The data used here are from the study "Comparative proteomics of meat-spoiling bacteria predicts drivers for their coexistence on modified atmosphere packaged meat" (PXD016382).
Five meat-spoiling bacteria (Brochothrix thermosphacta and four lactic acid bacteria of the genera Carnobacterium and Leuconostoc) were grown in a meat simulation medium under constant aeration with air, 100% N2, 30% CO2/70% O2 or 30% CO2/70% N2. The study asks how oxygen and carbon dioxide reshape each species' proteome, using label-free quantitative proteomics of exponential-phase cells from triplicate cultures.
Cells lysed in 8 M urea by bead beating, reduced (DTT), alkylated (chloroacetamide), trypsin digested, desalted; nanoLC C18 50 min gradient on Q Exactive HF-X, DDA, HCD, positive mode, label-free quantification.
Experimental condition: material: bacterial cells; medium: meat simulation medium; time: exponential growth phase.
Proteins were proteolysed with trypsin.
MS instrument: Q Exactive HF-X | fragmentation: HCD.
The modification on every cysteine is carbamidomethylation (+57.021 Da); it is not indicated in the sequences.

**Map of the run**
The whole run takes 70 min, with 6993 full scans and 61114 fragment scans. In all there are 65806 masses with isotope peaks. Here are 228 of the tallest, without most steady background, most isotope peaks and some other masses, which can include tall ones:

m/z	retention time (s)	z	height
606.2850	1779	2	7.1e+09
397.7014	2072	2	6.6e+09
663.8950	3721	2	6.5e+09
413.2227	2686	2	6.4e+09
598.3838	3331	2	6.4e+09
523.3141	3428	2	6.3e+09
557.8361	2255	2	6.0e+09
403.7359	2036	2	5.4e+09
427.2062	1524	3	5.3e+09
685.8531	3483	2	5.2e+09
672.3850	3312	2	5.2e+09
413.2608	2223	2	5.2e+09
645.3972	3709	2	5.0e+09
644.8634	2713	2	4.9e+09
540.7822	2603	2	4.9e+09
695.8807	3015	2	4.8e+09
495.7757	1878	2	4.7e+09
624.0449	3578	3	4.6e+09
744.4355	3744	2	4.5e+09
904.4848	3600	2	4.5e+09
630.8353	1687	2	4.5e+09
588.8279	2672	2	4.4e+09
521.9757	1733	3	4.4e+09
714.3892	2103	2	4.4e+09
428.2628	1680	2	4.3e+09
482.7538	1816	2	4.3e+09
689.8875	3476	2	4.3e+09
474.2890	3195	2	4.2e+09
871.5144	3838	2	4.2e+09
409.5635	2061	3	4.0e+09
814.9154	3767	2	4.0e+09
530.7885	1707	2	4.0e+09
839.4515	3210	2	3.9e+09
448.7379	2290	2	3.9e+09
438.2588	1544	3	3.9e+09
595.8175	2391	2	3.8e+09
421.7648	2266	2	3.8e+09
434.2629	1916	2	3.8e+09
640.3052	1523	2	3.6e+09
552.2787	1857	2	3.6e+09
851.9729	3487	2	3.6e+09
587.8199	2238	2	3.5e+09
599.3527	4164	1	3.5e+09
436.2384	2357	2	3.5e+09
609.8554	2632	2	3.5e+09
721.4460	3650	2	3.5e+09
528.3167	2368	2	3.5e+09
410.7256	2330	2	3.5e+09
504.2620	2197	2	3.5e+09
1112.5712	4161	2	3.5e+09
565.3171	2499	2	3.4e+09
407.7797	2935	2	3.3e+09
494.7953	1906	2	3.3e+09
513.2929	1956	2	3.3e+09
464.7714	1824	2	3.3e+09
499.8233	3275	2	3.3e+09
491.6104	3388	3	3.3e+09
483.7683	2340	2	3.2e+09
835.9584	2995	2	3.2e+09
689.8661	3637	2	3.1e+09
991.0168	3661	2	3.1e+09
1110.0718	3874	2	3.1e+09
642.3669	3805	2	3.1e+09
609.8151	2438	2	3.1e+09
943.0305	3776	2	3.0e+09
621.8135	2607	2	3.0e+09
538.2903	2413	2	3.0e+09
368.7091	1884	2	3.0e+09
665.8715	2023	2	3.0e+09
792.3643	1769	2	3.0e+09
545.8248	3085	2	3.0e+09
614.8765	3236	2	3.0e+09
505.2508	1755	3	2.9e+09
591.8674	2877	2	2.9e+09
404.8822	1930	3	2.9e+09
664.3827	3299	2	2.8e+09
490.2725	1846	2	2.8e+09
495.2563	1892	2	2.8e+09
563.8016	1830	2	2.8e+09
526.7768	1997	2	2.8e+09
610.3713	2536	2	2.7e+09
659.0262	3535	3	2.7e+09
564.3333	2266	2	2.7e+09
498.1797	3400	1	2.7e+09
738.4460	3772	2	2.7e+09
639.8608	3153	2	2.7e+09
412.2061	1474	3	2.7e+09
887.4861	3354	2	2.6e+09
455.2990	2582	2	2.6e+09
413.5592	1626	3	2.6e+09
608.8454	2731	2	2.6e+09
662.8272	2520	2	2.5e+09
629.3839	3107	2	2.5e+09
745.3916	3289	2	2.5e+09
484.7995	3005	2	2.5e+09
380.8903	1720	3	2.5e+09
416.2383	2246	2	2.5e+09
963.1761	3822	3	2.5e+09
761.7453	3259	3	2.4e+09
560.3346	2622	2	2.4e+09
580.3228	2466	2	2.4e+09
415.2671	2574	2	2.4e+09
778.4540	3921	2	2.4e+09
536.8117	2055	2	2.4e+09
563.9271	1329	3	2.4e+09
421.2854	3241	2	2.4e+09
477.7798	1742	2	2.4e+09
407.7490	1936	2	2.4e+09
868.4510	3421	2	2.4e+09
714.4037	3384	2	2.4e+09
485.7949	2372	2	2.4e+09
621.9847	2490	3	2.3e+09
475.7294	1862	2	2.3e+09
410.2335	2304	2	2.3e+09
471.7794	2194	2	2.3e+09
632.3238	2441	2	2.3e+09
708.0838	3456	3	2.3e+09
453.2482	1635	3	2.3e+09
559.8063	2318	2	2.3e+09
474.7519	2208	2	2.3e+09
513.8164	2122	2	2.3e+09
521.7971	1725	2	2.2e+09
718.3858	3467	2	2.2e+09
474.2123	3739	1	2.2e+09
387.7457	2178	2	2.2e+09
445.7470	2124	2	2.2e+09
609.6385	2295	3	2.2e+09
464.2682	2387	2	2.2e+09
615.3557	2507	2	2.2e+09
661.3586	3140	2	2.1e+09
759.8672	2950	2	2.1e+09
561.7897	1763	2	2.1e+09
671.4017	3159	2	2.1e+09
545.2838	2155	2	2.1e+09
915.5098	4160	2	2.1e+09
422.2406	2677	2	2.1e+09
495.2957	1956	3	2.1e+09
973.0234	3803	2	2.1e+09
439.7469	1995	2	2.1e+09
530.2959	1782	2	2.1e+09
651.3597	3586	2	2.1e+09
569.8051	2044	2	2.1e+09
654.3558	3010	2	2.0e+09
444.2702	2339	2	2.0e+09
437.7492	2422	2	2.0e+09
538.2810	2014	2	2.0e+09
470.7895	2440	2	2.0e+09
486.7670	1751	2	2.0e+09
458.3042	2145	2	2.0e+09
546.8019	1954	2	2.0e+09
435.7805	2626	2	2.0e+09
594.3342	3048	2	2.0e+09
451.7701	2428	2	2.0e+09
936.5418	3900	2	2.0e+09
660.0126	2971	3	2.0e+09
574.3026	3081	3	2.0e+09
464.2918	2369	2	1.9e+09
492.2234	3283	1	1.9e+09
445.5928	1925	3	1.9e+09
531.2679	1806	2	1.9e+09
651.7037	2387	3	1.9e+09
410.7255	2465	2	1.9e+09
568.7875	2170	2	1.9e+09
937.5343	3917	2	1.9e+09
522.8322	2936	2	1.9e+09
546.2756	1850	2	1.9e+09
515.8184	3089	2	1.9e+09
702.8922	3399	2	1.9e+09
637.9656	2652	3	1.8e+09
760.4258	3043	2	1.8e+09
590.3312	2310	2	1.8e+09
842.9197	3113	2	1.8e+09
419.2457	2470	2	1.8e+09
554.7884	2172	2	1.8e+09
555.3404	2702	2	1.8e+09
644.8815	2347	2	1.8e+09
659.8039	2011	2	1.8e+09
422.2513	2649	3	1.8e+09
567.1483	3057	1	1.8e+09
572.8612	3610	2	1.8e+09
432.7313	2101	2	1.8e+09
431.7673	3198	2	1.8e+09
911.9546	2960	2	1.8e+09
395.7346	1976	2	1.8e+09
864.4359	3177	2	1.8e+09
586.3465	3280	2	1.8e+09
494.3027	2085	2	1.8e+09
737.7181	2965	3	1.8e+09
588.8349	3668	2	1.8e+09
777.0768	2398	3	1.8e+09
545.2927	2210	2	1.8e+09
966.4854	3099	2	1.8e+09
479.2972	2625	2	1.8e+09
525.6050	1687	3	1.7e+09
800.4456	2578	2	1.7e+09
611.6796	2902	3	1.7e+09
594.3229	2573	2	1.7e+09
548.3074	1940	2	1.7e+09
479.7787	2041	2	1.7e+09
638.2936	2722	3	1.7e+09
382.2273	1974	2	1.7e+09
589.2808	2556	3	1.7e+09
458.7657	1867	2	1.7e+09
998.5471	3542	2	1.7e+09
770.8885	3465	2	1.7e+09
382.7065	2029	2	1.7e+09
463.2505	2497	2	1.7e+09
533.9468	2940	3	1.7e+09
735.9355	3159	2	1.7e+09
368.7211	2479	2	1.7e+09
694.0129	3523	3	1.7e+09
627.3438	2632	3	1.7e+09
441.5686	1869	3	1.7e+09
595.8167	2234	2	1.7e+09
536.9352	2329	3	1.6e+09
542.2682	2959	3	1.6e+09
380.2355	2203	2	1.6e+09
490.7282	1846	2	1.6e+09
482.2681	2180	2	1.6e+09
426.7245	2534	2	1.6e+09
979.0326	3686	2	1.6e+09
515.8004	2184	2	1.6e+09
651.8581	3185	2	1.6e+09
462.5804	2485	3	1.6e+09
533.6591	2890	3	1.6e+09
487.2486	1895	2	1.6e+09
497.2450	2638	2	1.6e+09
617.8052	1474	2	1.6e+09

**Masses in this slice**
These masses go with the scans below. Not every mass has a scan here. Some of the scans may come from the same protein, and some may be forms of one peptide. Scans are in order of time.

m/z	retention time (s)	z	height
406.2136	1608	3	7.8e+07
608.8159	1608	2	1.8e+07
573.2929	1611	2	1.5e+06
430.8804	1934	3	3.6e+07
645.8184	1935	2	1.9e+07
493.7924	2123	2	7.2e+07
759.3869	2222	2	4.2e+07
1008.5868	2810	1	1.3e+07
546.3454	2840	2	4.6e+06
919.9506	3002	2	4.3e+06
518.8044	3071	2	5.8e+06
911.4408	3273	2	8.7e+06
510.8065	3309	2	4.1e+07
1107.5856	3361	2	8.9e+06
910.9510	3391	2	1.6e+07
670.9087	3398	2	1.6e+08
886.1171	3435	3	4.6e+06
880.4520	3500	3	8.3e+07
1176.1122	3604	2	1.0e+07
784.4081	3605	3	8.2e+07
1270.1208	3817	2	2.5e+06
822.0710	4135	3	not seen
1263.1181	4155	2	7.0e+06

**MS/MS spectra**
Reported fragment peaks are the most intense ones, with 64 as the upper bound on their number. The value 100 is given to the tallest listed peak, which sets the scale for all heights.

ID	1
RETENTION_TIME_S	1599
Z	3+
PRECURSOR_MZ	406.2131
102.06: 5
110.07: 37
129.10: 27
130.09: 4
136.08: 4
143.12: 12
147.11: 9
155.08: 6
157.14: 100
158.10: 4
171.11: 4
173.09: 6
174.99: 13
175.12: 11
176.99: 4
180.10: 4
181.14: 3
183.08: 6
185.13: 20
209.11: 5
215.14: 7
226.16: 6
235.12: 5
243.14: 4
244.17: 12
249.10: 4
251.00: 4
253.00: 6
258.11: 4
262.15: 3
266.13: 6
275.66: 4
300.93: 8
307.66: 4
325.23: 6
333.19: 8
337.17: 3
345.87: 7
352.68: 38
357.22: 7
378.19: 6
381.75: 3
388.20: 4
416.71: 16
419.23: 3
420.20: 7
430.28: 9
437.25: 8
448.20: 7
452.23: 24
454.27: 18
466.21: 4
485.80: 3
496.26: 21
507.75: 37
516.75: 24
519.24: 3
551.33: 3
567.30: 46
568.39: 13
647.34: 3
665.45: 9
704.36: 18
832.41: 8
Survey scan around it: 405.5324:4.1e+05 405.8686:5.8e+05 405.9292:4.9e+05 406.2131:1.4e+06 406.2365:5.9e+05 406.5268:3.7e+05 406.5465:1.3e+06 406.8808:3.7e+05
Hits:
1. AIEAGAHAYASR (prob. 99%)
Protein: 3-hydroxy-3-methylglutaryl coenzyme A reductase (CKN69_05810, A0A7Z8G4N7)
Annotated peaks: 175.12 = y1 | 262.15 = y2 | 333.19 = y3 | 496.26 = y4 | 567.30 = y5 | 704.36 = y6 | 352.68 = y6++ | 388.20 = y7++ | 832.41 = y8 | 416.71 = y8++ | 452.23 = y9++ | 516.75 = y10++ | 185.13 = b2 | 158.10 = y1-NH3 | 507.75 = y10-H2O++ | 157.14 = a2 | 209.11 = internal-AH | 215.14 = internal-IE-CO | 243.14 = internal-IE | 258.11 = internal-EAG | 266.13 = internal-GAH | 337.17 = internal-AGAH | 102.06 = immonium E | 110.07 = immonium H | 136.08 = immonium Y

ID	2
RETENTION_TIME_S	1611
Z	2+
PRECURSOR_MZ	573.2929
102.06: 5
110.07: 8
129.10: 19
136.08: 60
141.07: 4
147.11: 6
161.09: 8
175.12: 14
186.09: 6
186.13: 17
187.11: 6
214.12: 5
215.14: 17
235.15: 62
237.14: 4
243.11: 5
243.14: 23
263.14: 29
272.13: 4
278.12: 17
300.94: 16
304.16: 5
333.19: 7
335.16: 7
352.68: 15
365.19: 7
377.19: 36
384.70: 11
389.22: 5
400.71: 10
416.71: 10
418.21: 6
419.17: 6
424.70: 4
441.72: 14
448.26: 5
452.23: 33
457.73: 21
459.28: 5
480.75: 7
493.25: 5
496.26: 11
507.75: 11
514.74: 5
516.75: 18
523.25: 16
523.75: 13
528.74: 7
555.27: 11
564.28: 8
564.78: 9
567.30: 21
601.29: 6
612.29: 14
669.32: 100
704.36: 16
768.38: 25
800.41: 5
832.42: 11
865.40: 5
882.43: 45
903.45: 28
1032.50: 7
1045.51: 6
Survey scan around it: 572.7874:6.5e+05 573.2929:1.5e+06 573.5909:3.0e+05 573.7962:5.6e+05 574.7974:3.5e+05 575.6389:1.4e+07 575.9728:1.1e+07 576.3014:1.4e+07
Against scan 1, the neutral mass is about 71.05 Da lighter. The peaks in common include scan 1's y4, y5, y6, y6++, y8, y8++, y9++ and y10++.
Hits:
1. IEAGAHAYASR (prob. 90%)
Protein: 3-hydroxy-3-methylglutaryl coenzyme A reductase (CKN69_05810, A0A7Z8G4N7)
Annotated peaks: 175.12 = y1 | 333.19 = y3 | 496.26 = y4 | 567.30 = y5 | 704.36 = y6 | 352.68 = y6++ | 832.42 = y8 | 416.71 = y8++ | 903.45 = y9 | 452.23 = y9++ | 1032.50 = y10 | 516.75 = y10++ | 243.14 = b2 | 507.75 = y10-H2O++ | 215.14 = a2 | 564.78 = parent-NH3++ | 102.06 = immonium E | 110.07 = immonium H | 136.08 = immonium Y

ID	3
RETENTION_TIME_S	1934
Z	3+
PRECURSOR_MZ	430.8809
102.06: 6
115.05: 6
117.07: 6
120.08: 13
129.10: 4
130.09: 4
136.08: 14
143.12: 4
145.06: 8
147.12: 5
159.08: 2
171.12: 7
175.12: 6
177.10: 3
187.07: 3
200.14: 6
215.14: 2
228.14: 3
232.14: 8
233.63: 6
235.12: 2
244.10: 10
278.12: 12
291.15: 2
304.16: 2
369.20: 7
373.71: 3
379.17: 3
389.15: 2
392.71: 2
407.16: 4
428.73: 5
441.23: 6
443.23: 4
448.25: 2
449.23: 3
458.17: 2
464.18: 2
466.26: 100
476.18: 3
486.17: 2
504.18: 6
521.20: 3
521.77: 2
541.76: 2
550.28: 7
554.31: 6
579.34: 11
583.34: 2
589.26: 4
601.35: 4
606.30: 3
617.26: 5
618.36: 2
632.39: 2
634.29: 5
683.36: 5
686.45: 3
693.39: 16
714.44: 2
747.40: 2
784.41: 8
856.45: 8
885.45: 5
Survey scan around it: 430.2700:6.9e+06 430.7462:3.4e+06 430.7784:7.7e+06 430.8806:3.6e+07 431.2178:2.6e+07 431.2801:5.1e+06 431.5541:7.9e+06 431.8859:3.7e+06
Hits:
1. SGGGFTTEIHER (prob. 99%)
Protein: 3-hydroxy-3-methylglutaryl coenzyme A reductase (CKN69_05810, A0A7Z8G4N7)
Annotated peaks: 175.12 = y1 | 304.16 = y2 | 441.23 = y3 | 554.31 = y4 | 683.36 = y5 | 784.41 = y6 | 392.71 = y6++ | 885.45 = y7 | 443.23 = y7++ | 145.06 = b2 | 117.07 = a2 | 102.06 = immonium E | 120.08 = immonium F

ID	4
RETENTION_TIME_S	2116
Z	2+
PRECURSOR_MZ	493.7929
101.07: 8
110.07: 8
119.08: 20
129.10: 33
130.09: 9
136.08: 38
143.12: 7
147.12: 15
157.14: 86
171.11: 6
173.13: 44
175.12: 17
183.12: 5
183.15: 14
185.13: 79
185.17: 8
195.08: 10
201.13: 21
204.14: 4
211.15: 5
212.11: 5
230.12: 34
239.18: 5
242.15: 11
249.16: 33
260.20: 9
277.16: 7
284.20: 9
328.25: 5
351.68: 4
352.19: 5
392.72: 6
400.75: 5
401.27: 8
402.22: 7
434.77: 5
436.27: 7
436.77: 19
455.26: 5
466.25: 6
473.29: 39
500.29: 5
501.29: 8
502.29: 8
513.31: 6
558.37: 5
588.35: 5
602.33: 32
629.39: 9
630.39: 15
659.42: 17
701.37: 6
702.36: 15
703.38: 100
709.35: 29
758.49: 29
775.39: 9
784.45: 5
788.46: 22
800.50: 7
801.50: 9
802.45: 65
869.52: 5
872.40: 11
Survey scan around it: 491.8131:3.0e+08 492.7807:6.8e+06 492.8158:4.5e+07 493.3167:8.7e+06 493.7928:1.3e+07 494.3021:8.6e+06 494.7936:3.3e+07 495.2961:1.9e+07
Hits:
1. ALVTEGIQR (prob. 99%)
Protein: 3-hydroxy-3-methylglutaryl coenzyme A reductase (CKN69_05810, A0A7Z8G4N7)
Annotated peaks: 175.12 = y1 | 473.29 = y4 | 602.33 = y5 | 703.38 = y6 | 352.19 = y6++ | 802.45 = y7 | 185.13 = b2 | 284.20 = b3 | 784.45 = y7-H2O | 392.72 = y7-H2O++ | 157.14 = a2 | 101.07 = immonium Q

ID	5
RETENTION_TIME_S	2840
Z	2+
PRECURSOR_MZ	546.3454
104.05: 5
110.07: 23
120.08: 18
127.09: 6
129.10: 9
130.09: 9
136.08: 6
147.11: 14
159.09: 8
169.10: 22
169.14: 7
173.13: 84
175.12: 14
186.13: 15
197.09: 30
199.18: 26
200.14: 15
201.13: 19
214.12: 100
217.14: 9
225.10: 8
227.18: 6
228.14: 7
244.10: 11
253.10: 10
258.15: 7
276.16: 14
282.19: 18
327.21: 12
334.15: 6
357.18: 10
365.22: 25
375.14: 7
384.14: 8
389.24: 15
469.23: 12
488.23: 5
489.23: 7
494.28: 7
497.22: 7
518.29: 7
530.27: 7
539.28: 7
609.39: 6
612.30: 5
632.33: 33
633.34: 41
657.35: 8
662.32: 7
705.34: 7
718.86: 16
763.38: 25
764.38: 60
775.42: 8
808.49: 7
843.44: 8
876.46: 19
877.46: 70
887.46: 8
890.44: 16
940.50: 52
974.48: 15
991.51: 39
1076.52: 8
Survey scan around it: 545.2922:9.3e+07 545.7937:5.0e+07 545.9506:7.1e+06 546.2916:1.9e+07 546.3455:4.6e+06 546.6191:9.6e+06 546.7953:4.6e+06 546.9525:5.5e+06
Hits:
1. ISILYLLEK (prob. 90%)
Protein: Metalloregulator ArsR/SmtB family transcription factor (MX635_08135, A0AAW8R9L3)
Annotated peaks: 147.11 = y1 | 276.16 = y2 | 389.24 = y3 | 201.13 = b2 | 130.09 = y1-NH3 | 258.15 = y2-H2O | 173.13 = a2 | 136.08 = immonium Y

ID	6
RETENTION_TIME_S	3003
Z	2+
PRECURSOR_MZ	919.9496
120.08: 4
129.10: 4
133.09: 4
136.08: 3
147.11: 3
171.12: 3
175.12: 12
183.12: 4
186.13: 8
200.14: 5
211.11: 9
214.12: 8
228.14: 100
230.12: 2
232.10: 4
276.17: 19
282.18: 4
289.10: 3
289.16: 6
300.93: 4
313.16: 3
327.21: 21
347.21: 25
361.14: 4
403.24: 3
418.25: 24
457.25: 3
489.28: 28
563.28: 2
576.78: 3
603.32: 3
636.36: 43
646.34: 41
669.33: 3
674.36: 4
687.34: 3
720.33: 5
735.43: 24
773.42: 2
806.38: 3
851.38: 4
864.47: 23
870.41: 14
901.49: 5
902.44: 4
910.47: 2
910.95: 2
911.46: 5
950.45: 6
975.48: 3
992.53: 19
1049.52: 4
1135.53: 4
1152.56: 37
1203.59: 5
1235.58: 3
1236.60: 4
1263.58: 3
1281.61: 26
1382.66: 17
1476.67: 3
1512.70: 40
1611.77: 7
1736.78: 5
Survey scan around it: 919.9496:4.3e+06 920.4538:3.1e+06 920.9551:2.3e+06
Hits:
1. GIM[Oxidation]NGIDAVVMASGNDTR at M+2 (prob. 60%)
2. GIM[Oxidation]N[Deamidated]GIDAVVMASGNDTR at M+1 (prob. 10%)
3. anything else (prob. 30%)
A deamidated peptide is hard to tell from a heavier isotope of the unmodified one.
Protein: 3-hydroxy-3-methylglutaryl coenzyme A reductase (CKN69_05810, A0A7Z8G4N7), if the peptide is right
Annotated peaks under the best match: 175.12 = y1 | 276.17 = y2 | 720.33 = y7 | 851.38 = y8 | 950.45 = y9 | 1049.52 = y10 | 1235.58 = y12 | 171.12 = b2 | 870.41 = b9-NH3

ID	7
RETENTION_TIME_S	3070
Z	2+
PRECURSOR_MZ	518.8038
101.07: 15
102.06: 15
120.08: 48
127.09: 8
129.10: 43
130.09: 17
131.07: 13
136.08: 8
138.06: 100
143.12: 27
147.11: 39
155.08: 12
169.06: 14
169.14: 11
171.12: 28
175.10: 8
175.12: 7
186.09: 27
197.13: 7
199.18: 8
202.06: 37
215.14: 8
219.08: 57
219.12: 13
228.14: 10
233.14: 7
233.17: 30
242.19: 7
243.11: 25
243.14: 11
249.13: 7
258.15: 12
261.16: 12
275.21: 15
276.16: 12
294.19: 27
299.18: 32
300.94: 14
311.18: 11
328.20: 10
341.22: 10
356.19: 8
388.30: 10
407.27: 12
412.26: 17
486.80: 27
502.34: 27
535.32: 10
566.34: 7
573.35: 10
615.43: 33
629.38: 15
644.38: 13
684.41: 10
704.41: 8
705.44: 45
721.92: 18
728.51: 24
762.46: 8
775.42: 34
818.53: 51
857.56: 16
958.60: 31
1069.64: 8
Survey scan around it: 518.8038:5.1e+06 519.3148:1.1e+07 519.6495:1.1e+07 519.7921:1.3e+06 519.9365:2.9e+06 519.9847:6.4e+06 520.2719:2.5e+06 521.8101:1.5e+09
Hits:
1. AM[Oxidation]IGQLIFK (prob. 99%)
Protein: 3-hydroxy-3-methylglutaryl coenzyme A reductase (CKN69_05810, A0A7Z8G4N7)
Annotated peaks: 147.11 = y1 | 294.19 = y2 | 407.27 = y3 | 705.44 = y6 | 818.53 = y7 | 219.08 = b2 | 129.10 = y1-H2O | 130.09 = y1-NH3 | 502.34 = y4-H2O | 155.08 = b2-CH4SO | 566.34 = b6-CH4SO | 486.80 = parent-CH4SO++ | 299.18 = internal-IGQ | 412.26 = internal-IGQL | 101.07 = immonium Q | 120.08 = immonium F

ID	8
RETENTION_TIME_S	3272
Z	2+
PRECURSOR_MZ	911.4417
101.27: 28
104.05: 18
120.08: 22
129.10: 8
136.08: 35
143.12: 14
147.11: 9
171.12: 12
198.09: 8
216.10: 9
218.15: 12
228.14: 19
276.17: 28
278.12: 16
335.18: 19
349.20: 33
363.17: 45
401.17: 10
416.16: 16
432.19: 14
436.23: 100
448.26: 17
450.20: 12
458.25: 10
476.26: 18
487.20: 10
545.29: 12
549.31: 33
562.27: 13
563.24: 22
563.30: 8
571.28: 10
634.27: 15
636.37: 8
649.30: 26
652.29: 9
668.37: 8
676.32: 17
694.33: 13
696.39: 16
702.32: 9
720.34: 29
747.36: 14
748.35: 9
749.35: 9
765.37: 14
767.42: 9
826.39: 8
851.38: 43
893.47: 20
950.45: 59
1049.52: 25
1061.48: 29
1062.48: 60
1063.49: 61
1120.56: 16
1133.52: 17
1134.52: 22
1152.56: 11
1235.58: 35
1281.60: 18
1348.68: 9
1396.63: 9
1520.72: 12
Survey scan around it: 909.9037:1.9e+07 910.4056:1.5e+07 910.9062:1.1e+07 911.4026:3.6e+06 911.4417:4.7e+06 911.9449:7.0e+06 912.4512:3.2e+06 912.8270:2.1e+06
Hits:
1. GIMN[Deamidated]GIDAVVMASGNDTR (prob. 98%)
Protein: 3-hydroxy-3-methylglutaryl coenzyme A reductase (CKN69_05810, A0A7Z8G4N7)
Annotated peaks: 276.17 = y2 | 562.27 = y5 | 649.30 = y6 | 720.34 = y7 | 851.38 = y8 | 950.45 = y9 | 1049.52 = y10 | 1120.56 = y11 | 1235.58 = y12 | 1348.68 = y13 | 1520.72 = y15 | 826.39 = y16++ | 171.12 = b2 | 702.32 = b7 | 143.12 = a2 | 198.09 = internal-ASG-H2O | 216.10 = internal-ASG | 401.17 = internal-N[Deamidated]GID | 104.05 = immonium M

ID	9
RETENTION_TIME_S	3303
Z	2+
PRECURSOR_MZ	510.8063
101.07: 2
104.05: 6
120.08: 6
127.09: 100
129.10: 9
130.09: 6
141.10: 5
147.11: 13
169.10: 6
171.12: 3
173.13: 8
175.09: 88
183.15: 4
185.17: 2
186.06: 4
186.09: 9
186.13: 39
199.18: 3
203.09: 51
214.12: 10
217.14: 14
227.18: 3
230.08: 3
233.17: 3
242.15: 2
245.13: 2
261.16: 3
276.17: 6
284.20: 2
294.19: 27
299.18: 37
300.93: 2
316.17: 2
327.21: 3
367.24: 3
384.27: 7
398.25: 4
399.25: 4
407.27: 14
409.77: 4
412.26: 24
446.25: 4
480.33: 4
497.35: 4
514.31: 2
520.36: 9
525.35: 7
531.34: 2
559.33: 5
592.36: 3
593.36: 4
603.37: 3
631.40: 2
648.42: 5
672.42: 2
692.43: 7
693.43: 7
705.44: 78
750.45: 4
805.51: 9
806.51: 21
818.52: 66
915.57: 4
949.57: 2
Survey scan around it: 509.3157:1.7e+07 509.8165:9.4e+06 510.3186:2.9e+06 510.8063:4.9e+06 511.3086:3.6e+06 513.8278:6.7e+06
Against scan 7, this peptide measures about 16.00 Da lighter. The peaks in common include that scan's y1, y2, y3, y6 and y7. Shifted by that mass: that scan's b2 to 203.09.
Hits:
1. AMIGQLIFK (prob. 99%)
Protein: 3-hydroxy-3-methylglutaryl coenzyme A reductase (CKN69_05810, A0A7Z8G4N7)
Annotated peaks: 147.11 = y1 | 294.19 = y2 | 407.27 = y3 | 520.36 = y4 | 648.42 = y5 | 705.44 = y6 | 818.52 = y7 | 409.77 = y7++ | 949.57 = y8 | 203.09 = b2 | 316.17 = b3 | 129.10 = y1-H2O | 130.09 = y1-NH3 | 276.17 = y2-H2O | 631.40 = y5-NH3 | 175.09 = a2 | 171.12 = internal-IG | 186.09 = internal-GQ | 199.18 = internal-LI-CO | 217.14 = internal-MI-CO | 227.18 = internal-LI | 233.17 = internal-IF-CO | 242.15 = internal-QL | 245.13 = internal-MI | 261.16 = internal-IF | 299.18 = internal-IGQ | 412.26 = internal-IGQL | 101.07 = immonium Q | 104.05 = immonium M | 120.08 = immonium F

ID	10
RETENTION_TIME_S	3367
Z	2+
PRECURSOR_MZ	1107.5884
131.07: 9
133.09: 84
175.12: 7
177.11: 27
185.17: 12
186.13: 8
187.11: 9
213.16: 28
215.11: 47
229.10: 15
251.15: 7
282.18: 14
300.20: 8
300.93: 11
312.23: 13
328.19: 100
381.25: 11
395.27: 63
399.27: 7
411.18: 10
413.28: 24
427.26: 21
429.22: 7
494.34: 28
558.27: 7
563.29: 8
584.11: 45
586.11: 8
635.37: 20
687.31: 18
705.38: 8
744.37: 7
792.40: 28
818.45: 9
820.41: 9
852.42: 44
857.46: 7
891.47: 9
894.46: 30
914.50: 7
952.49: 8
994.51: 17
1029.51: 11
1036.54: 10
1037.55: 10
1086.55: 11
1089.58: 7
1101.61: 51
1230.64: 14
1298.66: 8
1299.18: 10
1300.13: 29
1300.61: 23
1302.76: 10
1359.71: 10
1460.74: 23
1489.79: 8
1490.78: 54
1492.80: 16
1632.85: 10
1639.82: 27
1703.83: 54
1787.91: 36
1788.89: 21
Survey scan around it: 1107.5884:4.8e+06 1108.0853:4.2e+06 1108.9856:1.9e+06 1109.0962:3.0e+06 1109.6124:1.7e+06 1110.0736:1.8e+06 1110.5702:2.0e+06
Hits:
1. DVIVPMVTEEPSVIAASSNGAK (prob. 90%)
Protein: 3-hydroxy-3-methylglutaryl coenzyme A reductase (CKN69_05810, A0A7Z8G4N7)
Annotated peaks: 563.29 = y6 | 818.45 = y9 | 1101.61 = y12 | 1230.64 = y13 | 1359.71 = y14 | 1460.74 = y15 | 1787.91 = y18 | 894.46 = y18++ | 215.11 = b2 | 328.19 = b3 | 427.26 = b4 | 187.11 = a2 | 300.20 = a3 | 399.27 = a4 | 312.23 = internal-VIV | 429.22 = internal-PMVT | 558.27 = internal-PMVTE | 687.31 = internal-PMVTEE

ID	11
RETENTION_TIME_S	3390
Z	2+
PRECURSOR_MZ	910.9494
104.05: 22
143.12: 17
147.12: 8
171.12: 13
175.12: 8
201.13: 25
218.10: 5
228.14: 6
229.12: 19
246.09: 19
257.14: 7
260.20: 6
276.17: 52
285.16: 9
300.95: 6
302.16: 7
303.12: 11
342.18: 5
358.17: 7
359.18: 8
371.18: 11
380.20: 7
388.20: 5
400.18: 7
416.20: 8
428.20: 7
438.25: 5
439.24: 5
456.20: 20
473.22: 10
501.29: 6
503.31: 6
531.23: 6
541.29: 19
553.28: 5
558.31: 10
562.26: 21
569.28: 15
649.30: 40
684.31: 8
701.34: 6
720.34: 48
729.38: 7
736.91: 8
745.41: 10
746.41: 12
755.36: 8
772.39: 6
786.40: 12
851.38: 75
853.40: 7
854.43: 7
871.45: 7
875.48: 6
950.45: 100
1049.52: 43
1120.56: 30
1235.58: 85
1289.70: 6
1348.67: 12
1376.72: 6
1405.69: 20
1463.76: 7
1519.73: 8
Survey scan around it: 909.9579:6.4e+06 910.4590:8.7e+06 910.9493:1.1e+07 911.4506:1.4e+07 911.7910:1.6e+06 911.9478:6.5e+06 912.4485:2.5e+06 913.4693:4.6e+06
Compared with scan 8, the neutral mass is about 0.98 Da lighter. The peaks in common include scan 8's y6, y7, y8, y9, y10, y11, y12 and y13. Moved by the same mass: scan 8's b7 to 701.34, y15 to 1519.73.
Hits:
1. GIMNGIDAVVMASGNDTR (prob. 99%)
Protein: 3-hydroxy-3-methylglutaryl coenzyme A reductase (CKN69_05810, A0A7Z8G4N7)
Annotated peaks: 175.12 = y1 | 276.17 = y2 | 562.26 = y5 | 649.30 = y6 | 720.34 = y7 | 851.38 = y8 | 950.45 = y9 | 1049.52 = y10 | 1120.56 = y11 | 1235.58 = y12 | 1348.67 = y13 | 1405.69 = y14 | 1519.73 = y15 | 171.12 = b2 | 302.16 = b3 | 416.20 = b4 | 473.22 = b5 | 701.34 = b7 | 871.45 = b9 | 456.20 = b5-NH3 | 569.28 = b6-NH3 | 684.31 = b7-NH3 | 143.12 = a2 | 388.20 = a4 | 201.13 = internal-ID-CO | 218.10 = internal-MN-CO | 229.12 = internal-ID | 246.09 = internal-MN | 285.16 = internal-NGI | 303.12 = internal-MNG | 104.05 = immonium M

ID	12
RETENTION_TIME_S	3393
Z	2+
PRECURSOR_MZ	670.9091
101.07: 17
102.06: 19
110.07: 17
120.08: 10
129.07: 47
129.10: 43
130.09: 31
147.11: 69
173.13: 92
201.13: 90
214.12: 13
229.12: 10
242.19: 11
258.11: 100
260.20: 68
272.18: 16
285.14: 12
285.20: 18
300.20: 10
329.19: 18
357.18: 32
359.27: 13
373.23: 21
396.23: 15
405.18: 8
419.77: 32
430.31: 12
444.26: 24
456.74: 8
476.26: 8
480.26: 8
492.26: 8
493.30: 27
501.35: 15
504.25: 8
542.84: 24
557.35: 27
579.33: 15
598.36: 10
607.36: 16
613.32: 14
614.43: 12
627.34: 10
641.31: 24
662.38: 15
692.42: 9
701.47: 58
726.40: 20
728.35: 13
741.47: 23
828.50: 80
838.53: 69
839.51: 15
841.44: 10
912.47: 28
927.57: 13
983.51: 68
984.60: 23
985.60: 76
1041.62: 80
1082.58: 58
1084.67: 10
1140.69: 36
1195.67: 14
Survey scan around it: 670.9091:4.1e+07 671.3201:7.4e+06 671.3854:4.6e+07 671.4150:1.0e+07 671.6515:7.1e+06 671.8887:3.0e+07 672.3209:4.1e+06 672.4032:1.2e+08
Hits:
1. SIVGGVSALLATPR (prob. 99%)
Protein: Gas vesicle protein (CKN69_08450, A0A7Z8G518)
Annotated peaks: 272.18 = y2 | 373.23 = y3 | 444.26 = y4 | 557.35 = y5 | 741.47 = y7 | 828.50 = y8 | 927.57 = y9 | 984.60 = y10 | 1041.62 = y11 | 1140.69 = y12 | 201.13 = b2 | 300.20 = b3 | 396.23 = b5-H2O | 173.13 = a2 | 214.12 = internal-VGG

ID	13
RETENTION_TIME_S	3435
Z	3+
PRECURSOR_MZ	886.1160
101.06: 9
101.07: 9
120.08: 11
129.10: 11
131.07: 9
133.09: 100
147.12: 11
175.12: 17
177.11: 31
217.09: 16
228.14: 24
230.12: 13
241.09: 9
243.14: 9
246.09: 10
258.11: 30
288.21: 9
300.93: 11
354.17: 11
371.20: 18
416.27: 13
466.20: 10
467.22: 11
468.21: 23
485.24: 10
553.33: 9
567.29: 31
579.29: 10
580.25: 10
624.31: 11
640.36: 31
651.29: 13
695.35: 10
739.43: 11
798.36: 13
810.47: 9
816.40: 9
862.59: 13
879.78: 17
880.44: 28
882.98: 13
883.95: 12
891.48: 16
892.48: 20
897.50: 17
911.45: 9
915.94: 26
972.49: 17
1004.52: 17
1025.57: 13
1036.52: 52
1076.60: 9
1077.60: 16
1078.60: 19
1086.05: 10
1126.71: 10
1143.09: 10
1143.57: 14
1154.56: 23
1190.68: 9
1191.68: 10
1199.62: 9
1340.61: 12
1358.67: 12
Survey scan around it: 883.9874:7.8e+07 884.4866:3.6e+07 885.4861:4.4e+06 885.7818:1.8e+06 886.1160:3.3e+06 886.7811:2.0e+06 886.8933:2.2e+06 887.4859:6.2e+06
Hits:
1. QELNVGAIAQCLGM[Oxidation]EQSAVSHQLR at M+1 (prob. 99%)
Protein: Metalloregulator ArsR/SmtB family transcription factor (MX635_08135, A0AAW8R9L3)
Annotated peaks: 175.12 = y1 | 288.21 = y2 | 416.27 = y3 | 553.33 = y4 | 640.36 = y5 | 739.43 = y6 | 810.47 = y7 | 897.50 = y8 | 1025.57 = y9 | 1358.67 = y12 | 816.40 = y14++ | 915.94 = y16++ | 972.49 = y17++ | 1036.52 = y19++ | 1086.05 = y20++ | 1199.62 = y22++ | 258.11 = b2 | 371.20 = b3 | 485.24 = b4 | 1004.52 = y19-CH4SO++ | 241.09 = b2-NH3 | 354.17 = b3-NH3 | 468.21 = b4-NH3 | 567.29 = b5-NH3 | 624.31 = b6-NH3 | 695.35 = b7-NH3 | 101.07 = a1 | 230.12 = a2 | 879.78 = parent-H2O+++ | 228.14 = internal-LN | 243.14 = internal-EL

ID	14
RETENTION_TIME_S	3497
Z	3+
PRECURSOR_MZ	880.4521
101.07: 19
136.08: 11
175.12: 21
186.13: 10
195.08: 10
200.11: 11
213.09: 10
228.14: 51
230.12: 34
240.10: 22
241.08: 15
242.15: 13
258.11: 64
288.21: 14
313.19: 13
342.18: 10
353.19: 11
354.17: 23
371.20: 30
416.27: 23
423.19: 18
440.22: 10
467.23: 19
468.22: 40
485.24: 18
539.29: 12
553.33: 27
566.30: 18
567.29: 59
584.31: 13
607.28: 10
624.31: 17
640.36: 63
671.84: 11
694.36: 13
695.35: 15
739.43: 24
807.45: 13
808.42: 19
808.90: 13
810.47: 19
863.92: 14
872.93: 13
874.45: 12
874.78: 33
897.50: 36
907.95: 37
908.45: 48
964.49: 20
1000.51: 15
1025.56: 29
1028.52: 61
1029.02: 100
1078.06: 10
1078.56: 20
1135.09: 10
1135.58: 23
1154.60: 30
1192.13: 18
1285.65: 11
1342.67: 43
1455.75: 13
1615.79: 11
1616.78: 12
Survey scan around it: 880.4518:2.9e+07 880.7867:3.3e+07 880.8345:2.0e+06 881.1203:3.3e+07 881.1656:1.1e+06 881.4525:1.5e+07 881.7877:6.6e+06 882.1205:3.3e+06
Hits:
1. QELNVGAIAQCLGMEQSAVSHQLR (prob. 99%)
Protein: Metalloregulator ArsR/SmtB family transcription factor (MX635_08135, A0AAW8R9L3)
Annotated peaks: 175.12 = y1 | 288.21 = y2 | 416.27 = y3 | 553.33 = y4 | 640.36 = y5 | 739.43 = y6 | 810.47 = y7 | 897.50 = y8 | 1025.56 = y9 | 1154.60 = y10 | 1285.65 = y11 | 1342.67 = y12 | 671.84 = y12++ | 1455.75 = y13 | 1615.79 = y14 | 907.95 = y16++ | 964.49 = y17++ | 1028.52 = y19++ | 1078.06 = y20++ | 1135.09 = y21++ | 258.11 = b2 | 371.20 = b3 | 485.24 = b4 | 584.31 = b5 | 863.92 = y15-NH3++ | 240.10 = b2-H2O | 241.08 = b2-NH3 | 353.19 = b3-H2O | 354.17 = b3-NH3 | 467.23 = b4-H2O | 468.22 = b4-NH3 | 566.30 = b5-H2O | 567.29 = b5-NH3 | 624.31 = b6-NH3 | 694.36 = b7-H2O | 695.35 = b7-NH3 | 807.45 = b8-H2O | 101.07 = a1 | 230.12 = a2 | 874.45 = parent-H2O+++ | 874.78 = parent-NH3+++ | 200.11 = internal-AQ | 228.14 = internal-LN | 242.15 = internal-QL | 313.19 = internal-IAQ | 342.18 = internal-NVGA | 908.45 = y16++ iso1 | 1029.02 = y19++ iso1 | 1078.56 = y20++ iso1 | 1135.58 = y21++ iso1 | 1616.78 = y14 iso1

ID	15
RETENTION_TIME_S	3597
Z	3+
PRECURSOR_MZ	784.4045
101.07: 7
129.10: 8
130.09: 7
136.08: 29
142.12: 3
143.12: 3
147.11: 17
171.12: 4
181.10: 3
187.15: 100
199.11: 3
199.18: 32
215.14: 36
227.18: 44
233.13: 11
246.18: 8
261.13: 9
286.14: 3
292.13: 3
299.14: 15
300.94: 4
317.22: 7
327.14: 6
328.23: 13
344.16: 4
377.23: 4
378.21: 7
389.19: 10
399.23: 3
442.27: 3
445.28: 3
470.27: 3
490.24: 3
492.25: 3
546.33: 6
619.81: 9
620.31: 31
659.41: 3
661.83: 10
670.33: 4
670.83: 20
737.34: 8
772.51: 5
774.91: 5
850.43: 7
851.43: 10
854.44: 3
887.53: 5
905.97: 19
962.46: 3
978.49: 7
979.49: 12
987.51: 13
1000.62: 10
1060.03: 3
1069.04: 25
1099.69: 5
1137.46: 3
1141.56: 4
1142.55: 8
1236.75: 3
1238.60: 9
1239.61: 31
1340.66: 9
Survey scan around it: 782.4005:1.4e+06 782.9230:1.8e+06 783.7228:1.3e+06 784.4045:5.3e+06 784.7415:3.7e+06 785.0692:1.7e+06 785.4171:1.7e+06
Hits:
1. TIYYSQDDEHVLDLLTQAVK (prob. 90%)
Protein: Metalloregulator ArsR/SmtB family transcription factor (MX635_08135, A0AAW8R9L3)
Annotated peaks: 147.11 = y1 | 246.18 = y2 | 317.22 = y3 | 445.28 = y4 | 546.33 = y5 | 659.41 = y6 | 772.51 = y7 | 887.53 = y8 | 1000.62 = y9 | 1099.69 = y10 | 1236.75 = y11 | 905.97 = y16++ | 987.51 = y17++ | 1069.04 = y18++ | 215.14 = b2 | 378.21 = b3 | 129.10 = y1-H2O | 130.09 = y1-NH3 | 978.49 = y17-H2O++ | 1060.03 = y18-H2O++ | 187.15 = a2 | 143.12 = internal-AV-CO | 171.12 = internal-AV | 199.18 = internal-LL-CO | 227.18 = internal-LL | 299.14 = internal-YY-CO | 327.14 = internal-YY | 328.23 = internal-LLT | 101.07 = immonium Q | 136.08 = immonium Y

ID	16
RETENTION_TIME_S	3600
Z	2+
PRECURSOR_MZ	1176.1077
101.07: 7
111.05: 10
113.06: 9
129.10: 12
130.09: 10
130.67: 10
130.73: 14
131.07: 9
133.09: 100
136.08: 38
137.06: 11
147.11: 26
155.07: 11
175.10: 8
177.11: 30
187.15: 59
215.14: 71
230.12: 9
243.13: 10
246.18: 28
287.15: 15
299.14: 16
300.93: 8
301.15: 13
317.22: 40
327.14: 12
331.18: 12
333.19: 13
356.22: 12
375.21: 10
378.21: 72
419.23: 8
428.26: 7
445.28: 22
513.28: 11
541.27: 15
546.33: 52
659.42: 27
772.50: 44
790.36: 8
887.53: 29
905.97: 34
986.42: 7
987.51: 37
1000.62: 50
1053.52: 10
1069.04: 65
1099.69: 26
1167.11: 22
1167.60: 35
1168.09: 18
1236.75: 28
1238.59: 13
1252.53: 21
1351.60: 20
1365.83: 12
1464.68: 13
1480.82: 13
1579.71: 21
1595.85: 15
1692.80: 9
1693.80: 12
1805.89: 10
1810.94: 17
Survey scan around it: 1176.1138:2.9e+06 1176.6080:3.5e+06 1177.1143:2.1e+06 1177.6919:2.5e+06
Same neutral mass as scan 15, in a different charge state and at about the same time. The peaks in common include scan 15's y7, y8, y9, y10, y11, y16++, y17++ and y18++.
Hits:
1. TIYYSQDDEHVLDLLTQAVK (prob. 99%)
Protein: Metalloregulator ArsR/SmtB family transcription factor (MX635_08135, A0AAW8R9L3)
Annotated peaks: 147.11 = y1 | 246.18 = y2 | 317.22 = y3 | 445.28 = y4 | 546.33 = y5 | 659.42 = y6 | 772.50 = y7 | 887.53 = y8 | 1000.62 = y9 | 1099.69 = y10 | 1236.75 = y11 | 1480.82 = y13 | 1595.85 = y14 | 1810.94 = y16 | 905.97 = y16++ | 987.51 = y17++ | 1069.04 = y18++ | 215.14 = b2 | 378.21 = b3 | 541.27 = b4 | 986.42 = b8 | 1252.53 = b10 | 1351.60 = b11 | 1464.68 = b12 | 1579.71 = b13 | 790.36 = b13++ | 1692.80 = b14 | 1805.89 = b15 | 1053.52 = b18++ | 129.10 = y1-H2O | 130.09 = y1-NH3 | 428.26 = y4-NH3 | 187.15 = a2 | 513.28 = a4 | 1167.11 = parent-H2O++ | 1167.60 = parent-NH3++ | 230.12 = internal-TQ | 299.14 = internal-YY-CO | 301.15 = internal-TQA | 327.14 = internal-YY | 101.07 = immonium Q | 136.08 = immonium Y | 1693.80 = b14 iso1

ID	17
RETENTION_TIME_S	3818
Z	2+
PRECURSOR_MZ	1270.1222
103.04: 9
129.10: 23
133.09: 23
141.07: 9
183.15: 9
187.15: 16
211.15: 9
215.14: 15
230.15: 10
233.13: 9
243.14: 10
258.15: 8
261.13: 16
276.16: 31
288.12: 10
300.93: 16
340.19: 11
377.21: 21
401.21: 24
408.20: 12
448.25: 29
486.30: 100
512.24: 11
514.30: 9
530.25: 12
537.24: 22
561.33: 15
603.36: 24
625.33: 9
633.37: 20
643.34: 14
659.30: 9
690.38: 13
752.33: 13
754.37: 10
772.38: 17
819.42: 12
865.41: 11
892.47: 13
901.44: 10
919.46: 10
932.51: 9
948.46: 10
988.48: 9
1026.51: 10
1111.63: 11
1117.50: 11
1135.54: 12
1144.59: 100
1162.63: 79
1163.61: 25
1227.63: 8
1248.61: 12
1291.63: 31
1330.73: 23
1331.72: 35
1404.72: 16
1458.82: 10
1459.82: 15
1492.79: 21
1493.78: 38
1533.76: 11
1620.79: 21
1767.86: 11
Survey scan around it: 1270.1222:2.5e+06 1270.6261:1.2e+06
Hits:
1. LTADLEEFSELM[Oxidation]PDLEELATKE (prob. 98%)
Protein: Gas vesicle protein (CKN69_08450, A0A7Z8G518)
Annotated peaks: 276.16 = y2 | 377.21 = y3 | 448.25 = y4 | 561.33 = y5 | 690.38 = y6 | 819.42 = y7 | 932.51 = y8 | 1144.59 = y10 | 1291.63 = y11 | 1404.72 = y12 | 1533.76 = y13 | 1620.79 = y14 | 1767.86 = y15 | 215.14 = b2 | 401.21 = b4 | 514.30 = b5 | 643.34 = b6 | 772.38 = b7 | 919.46 = b8 | 1135.54 = b10 | 1248.61 = b11 | 258.15 = y2-H2O | 1227.63 = y11-CH4SO | 625.33 = b6-H2O | 754.37 = b7-H2O | 901.44 = b8-H2O | 988.48 = b9-H2O | 187.15 = a2 | 486.30 = a5 | 288.12 = internal-TAD

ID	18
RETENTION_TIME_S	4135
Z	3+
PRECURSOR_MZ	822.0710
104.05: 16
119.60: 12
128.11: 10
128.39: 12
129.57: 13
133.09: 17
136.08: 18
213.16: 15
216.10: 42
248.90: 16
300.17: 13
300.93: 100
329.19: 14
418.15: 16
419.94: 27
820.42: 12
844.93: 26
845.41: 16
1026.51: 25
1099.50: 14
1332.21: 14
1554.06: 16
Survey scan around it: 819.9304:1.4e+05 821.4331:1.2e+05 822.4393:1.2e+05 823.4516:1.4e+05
Hits: none found

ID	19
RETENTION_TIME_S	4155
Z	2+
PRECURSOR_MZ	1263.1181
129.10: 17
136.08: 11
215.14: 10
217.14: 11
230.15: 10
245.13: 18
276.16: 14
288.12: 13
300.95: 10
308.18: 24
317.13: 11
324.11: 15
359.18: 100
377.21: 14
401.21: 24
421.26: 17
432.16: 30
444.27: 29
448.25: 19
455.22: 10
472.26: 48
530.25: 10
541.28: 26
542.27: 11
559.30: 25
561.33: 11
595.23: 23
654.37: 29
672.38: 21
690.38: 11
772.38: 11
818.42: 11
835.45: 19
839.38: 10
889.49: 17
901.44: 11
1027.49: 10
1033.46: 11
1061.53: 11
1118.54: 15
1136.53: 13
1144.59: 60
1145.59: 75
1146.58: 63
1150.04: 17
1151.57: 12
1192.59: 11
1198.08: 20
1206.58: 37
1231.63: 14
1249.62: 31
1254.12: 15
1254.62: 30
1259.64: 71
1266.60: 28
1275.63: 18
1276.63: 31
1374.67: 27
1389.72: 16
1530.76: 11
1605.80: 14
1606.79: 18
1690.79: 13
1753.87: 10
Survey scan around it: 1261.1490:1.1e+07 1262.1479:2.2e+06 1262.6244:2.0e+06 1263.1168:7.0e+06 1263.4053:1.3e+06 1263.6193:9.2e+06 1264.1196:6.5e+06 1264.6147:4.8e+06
Hits:
1. LTADLEEFSELMPDLEELATKE at M+2 (prob. 90%)
Protein: Gas vesicle protein (CKN69_08450, A0A7Z8G518)
Annotated peaks: 276.16 = y2 | 377.21 = y3 | 448.25 = y4 | 561.33 = y5 | 690.38 = y6 | 1144.59 = y10 | 1275.63 = y11 | 215.14 = b2 | 401.21 = b4 | 772.38 = b7 | 901.44 = b8-H2O | 1145.59 = y10 iso1 | 1276.63 = y11 iso1

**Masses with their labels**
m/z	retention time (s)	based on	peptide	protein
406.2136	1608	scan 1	AIEAGAHAYASR	3-hydroxy-3-methylglutaryl coenzyme A reductase (A0A7Z8G4N7)
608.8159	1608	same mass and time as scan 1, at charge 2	AIEAGAHAYASR	3-hydroxy-3-methylglutaryl coenzyme A reductase (A0A7Z8G4N7)
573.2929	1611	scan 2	IEAGAHAYASR	3-hydroxy-3-methylglutaryl coenzyme A reductase (A0A7Z8G4N7)
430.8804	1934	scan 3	SGGGFTTEIHER	3-hydroxy-3-methylglutaryl coenzyme A reductase (A0A7Z8G4N7)
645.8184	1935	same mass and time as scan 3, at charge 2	SGGGFTTEIHER	3-hydroxy-3-methylglutaryl coenzyme A reductase (A0A7Z8G4N7)
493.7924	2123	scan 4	ALVTEGIQR	3-hydroxy-3-methylglutaryl coenzyme A reductase (A0A7Z8G4N7)
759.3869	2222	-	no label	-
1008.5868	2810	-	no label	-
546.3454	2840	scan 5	ISILYLLEK	Metalloregulator ArsR/SmtB family transcription factor (A0AAW8R9L3)
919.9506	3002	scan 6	GIM[Oxidation]NGIDAVVMASGNDTR at M+2 (uncertain)	3-hydroxy-3-methylglutaryl coenzyme A reductase (A0A7Z8G4N7), if the peptide is right
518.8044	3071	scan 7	AM[Oxidation]IGQLIFK	3-hydroxy-3-methylglutaryl coenzyme A reductase (A0A7Z8G4N7)
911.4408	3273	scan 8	GIMN[Deamidated]GIDAVVMASGNDTR	3-hydroxy-3-methylglutaryl coenzyme A reductase (A0A7Z8G4N7)
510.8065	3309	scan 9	AMIGQLIFK	3-hydroxy-3-methylglutaryl coenzyme A reductase (A0A7Z8G4N7)
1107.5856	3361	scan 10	DVIVPMVTEEPSVIAASSNGAK	3-hydroxy-3-methylglutaryl coenzyme A reductase (A0A7Z8G4N7)
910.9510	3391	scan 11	GIMNGIDAVVMASGNDTR	3-hydroxy-3-methylglutaryl coenzyme A reductase (A0A7Z8G4N7)
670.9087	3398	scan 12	SIVGGVSALLATPR	Gas vesicle protein (A0A7Z8G518)
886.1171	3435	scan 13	QELNVGAIAQCLGM[Oxidation]EQSAVSHQLR at M+1	Metalloregulator ArsR/SmtB family transcription factor (A0AAW8R9L3)
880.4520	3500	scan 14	QELNVGAIAQCLGMEQSAVSHQLR	Metalloregulator ArsR/SmtB family transcription factor (A0AAW8R9L3)
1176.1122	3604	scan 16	TIYYSQDDEHVLDLLTQAVK	Metalloregulator ArsR/SmtB family transcription factor (A0AAW8R9L3)
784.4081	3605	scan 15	TIYYSQDDEHVLDLLTQAVK	Metalloregulator ArsR/SmtB family transcription factor (A0AAW8R9L3)
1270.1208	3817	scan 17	LTADLEEFSELM[Oxidation]PDLEELATKE	Gas vesicle protein (A0A7Z8G518)
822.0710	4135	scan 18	no label	-
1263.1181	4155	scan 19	LTADLEEFSELMPDLEELATKE at M+2	Gas vesicle protein (A0A7Z8G518)

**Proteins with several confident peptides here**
- Scans 1, 2, 3, 4, 7, 8, 9, 10 and 11: 7 peptides of 3-hydroxy-3-methylglutaryl coenzyme A reductase (CKN69_05810, A0A7Z8G4N7). These scans cover residues 72-93, 97-117, 267-296 and 370-378 of its 425 residues. Scan 6 may belong here too.
- Scans 5, 13, 14, 15 and 16: 3 peptides of Metalloregulator ArsR/SmtB family transcription factor (MX635_08135, A0AAW8R9L3). These scans cover residues 29-61 and 77-96 of its 102 residues.
- Scans 12, 17 and 19: 2 peptides of Gas vesicle protein (CKN69_08450, A0A7Z8G518). These scans cover residues 13-26 and 103-124 of its 124 residues.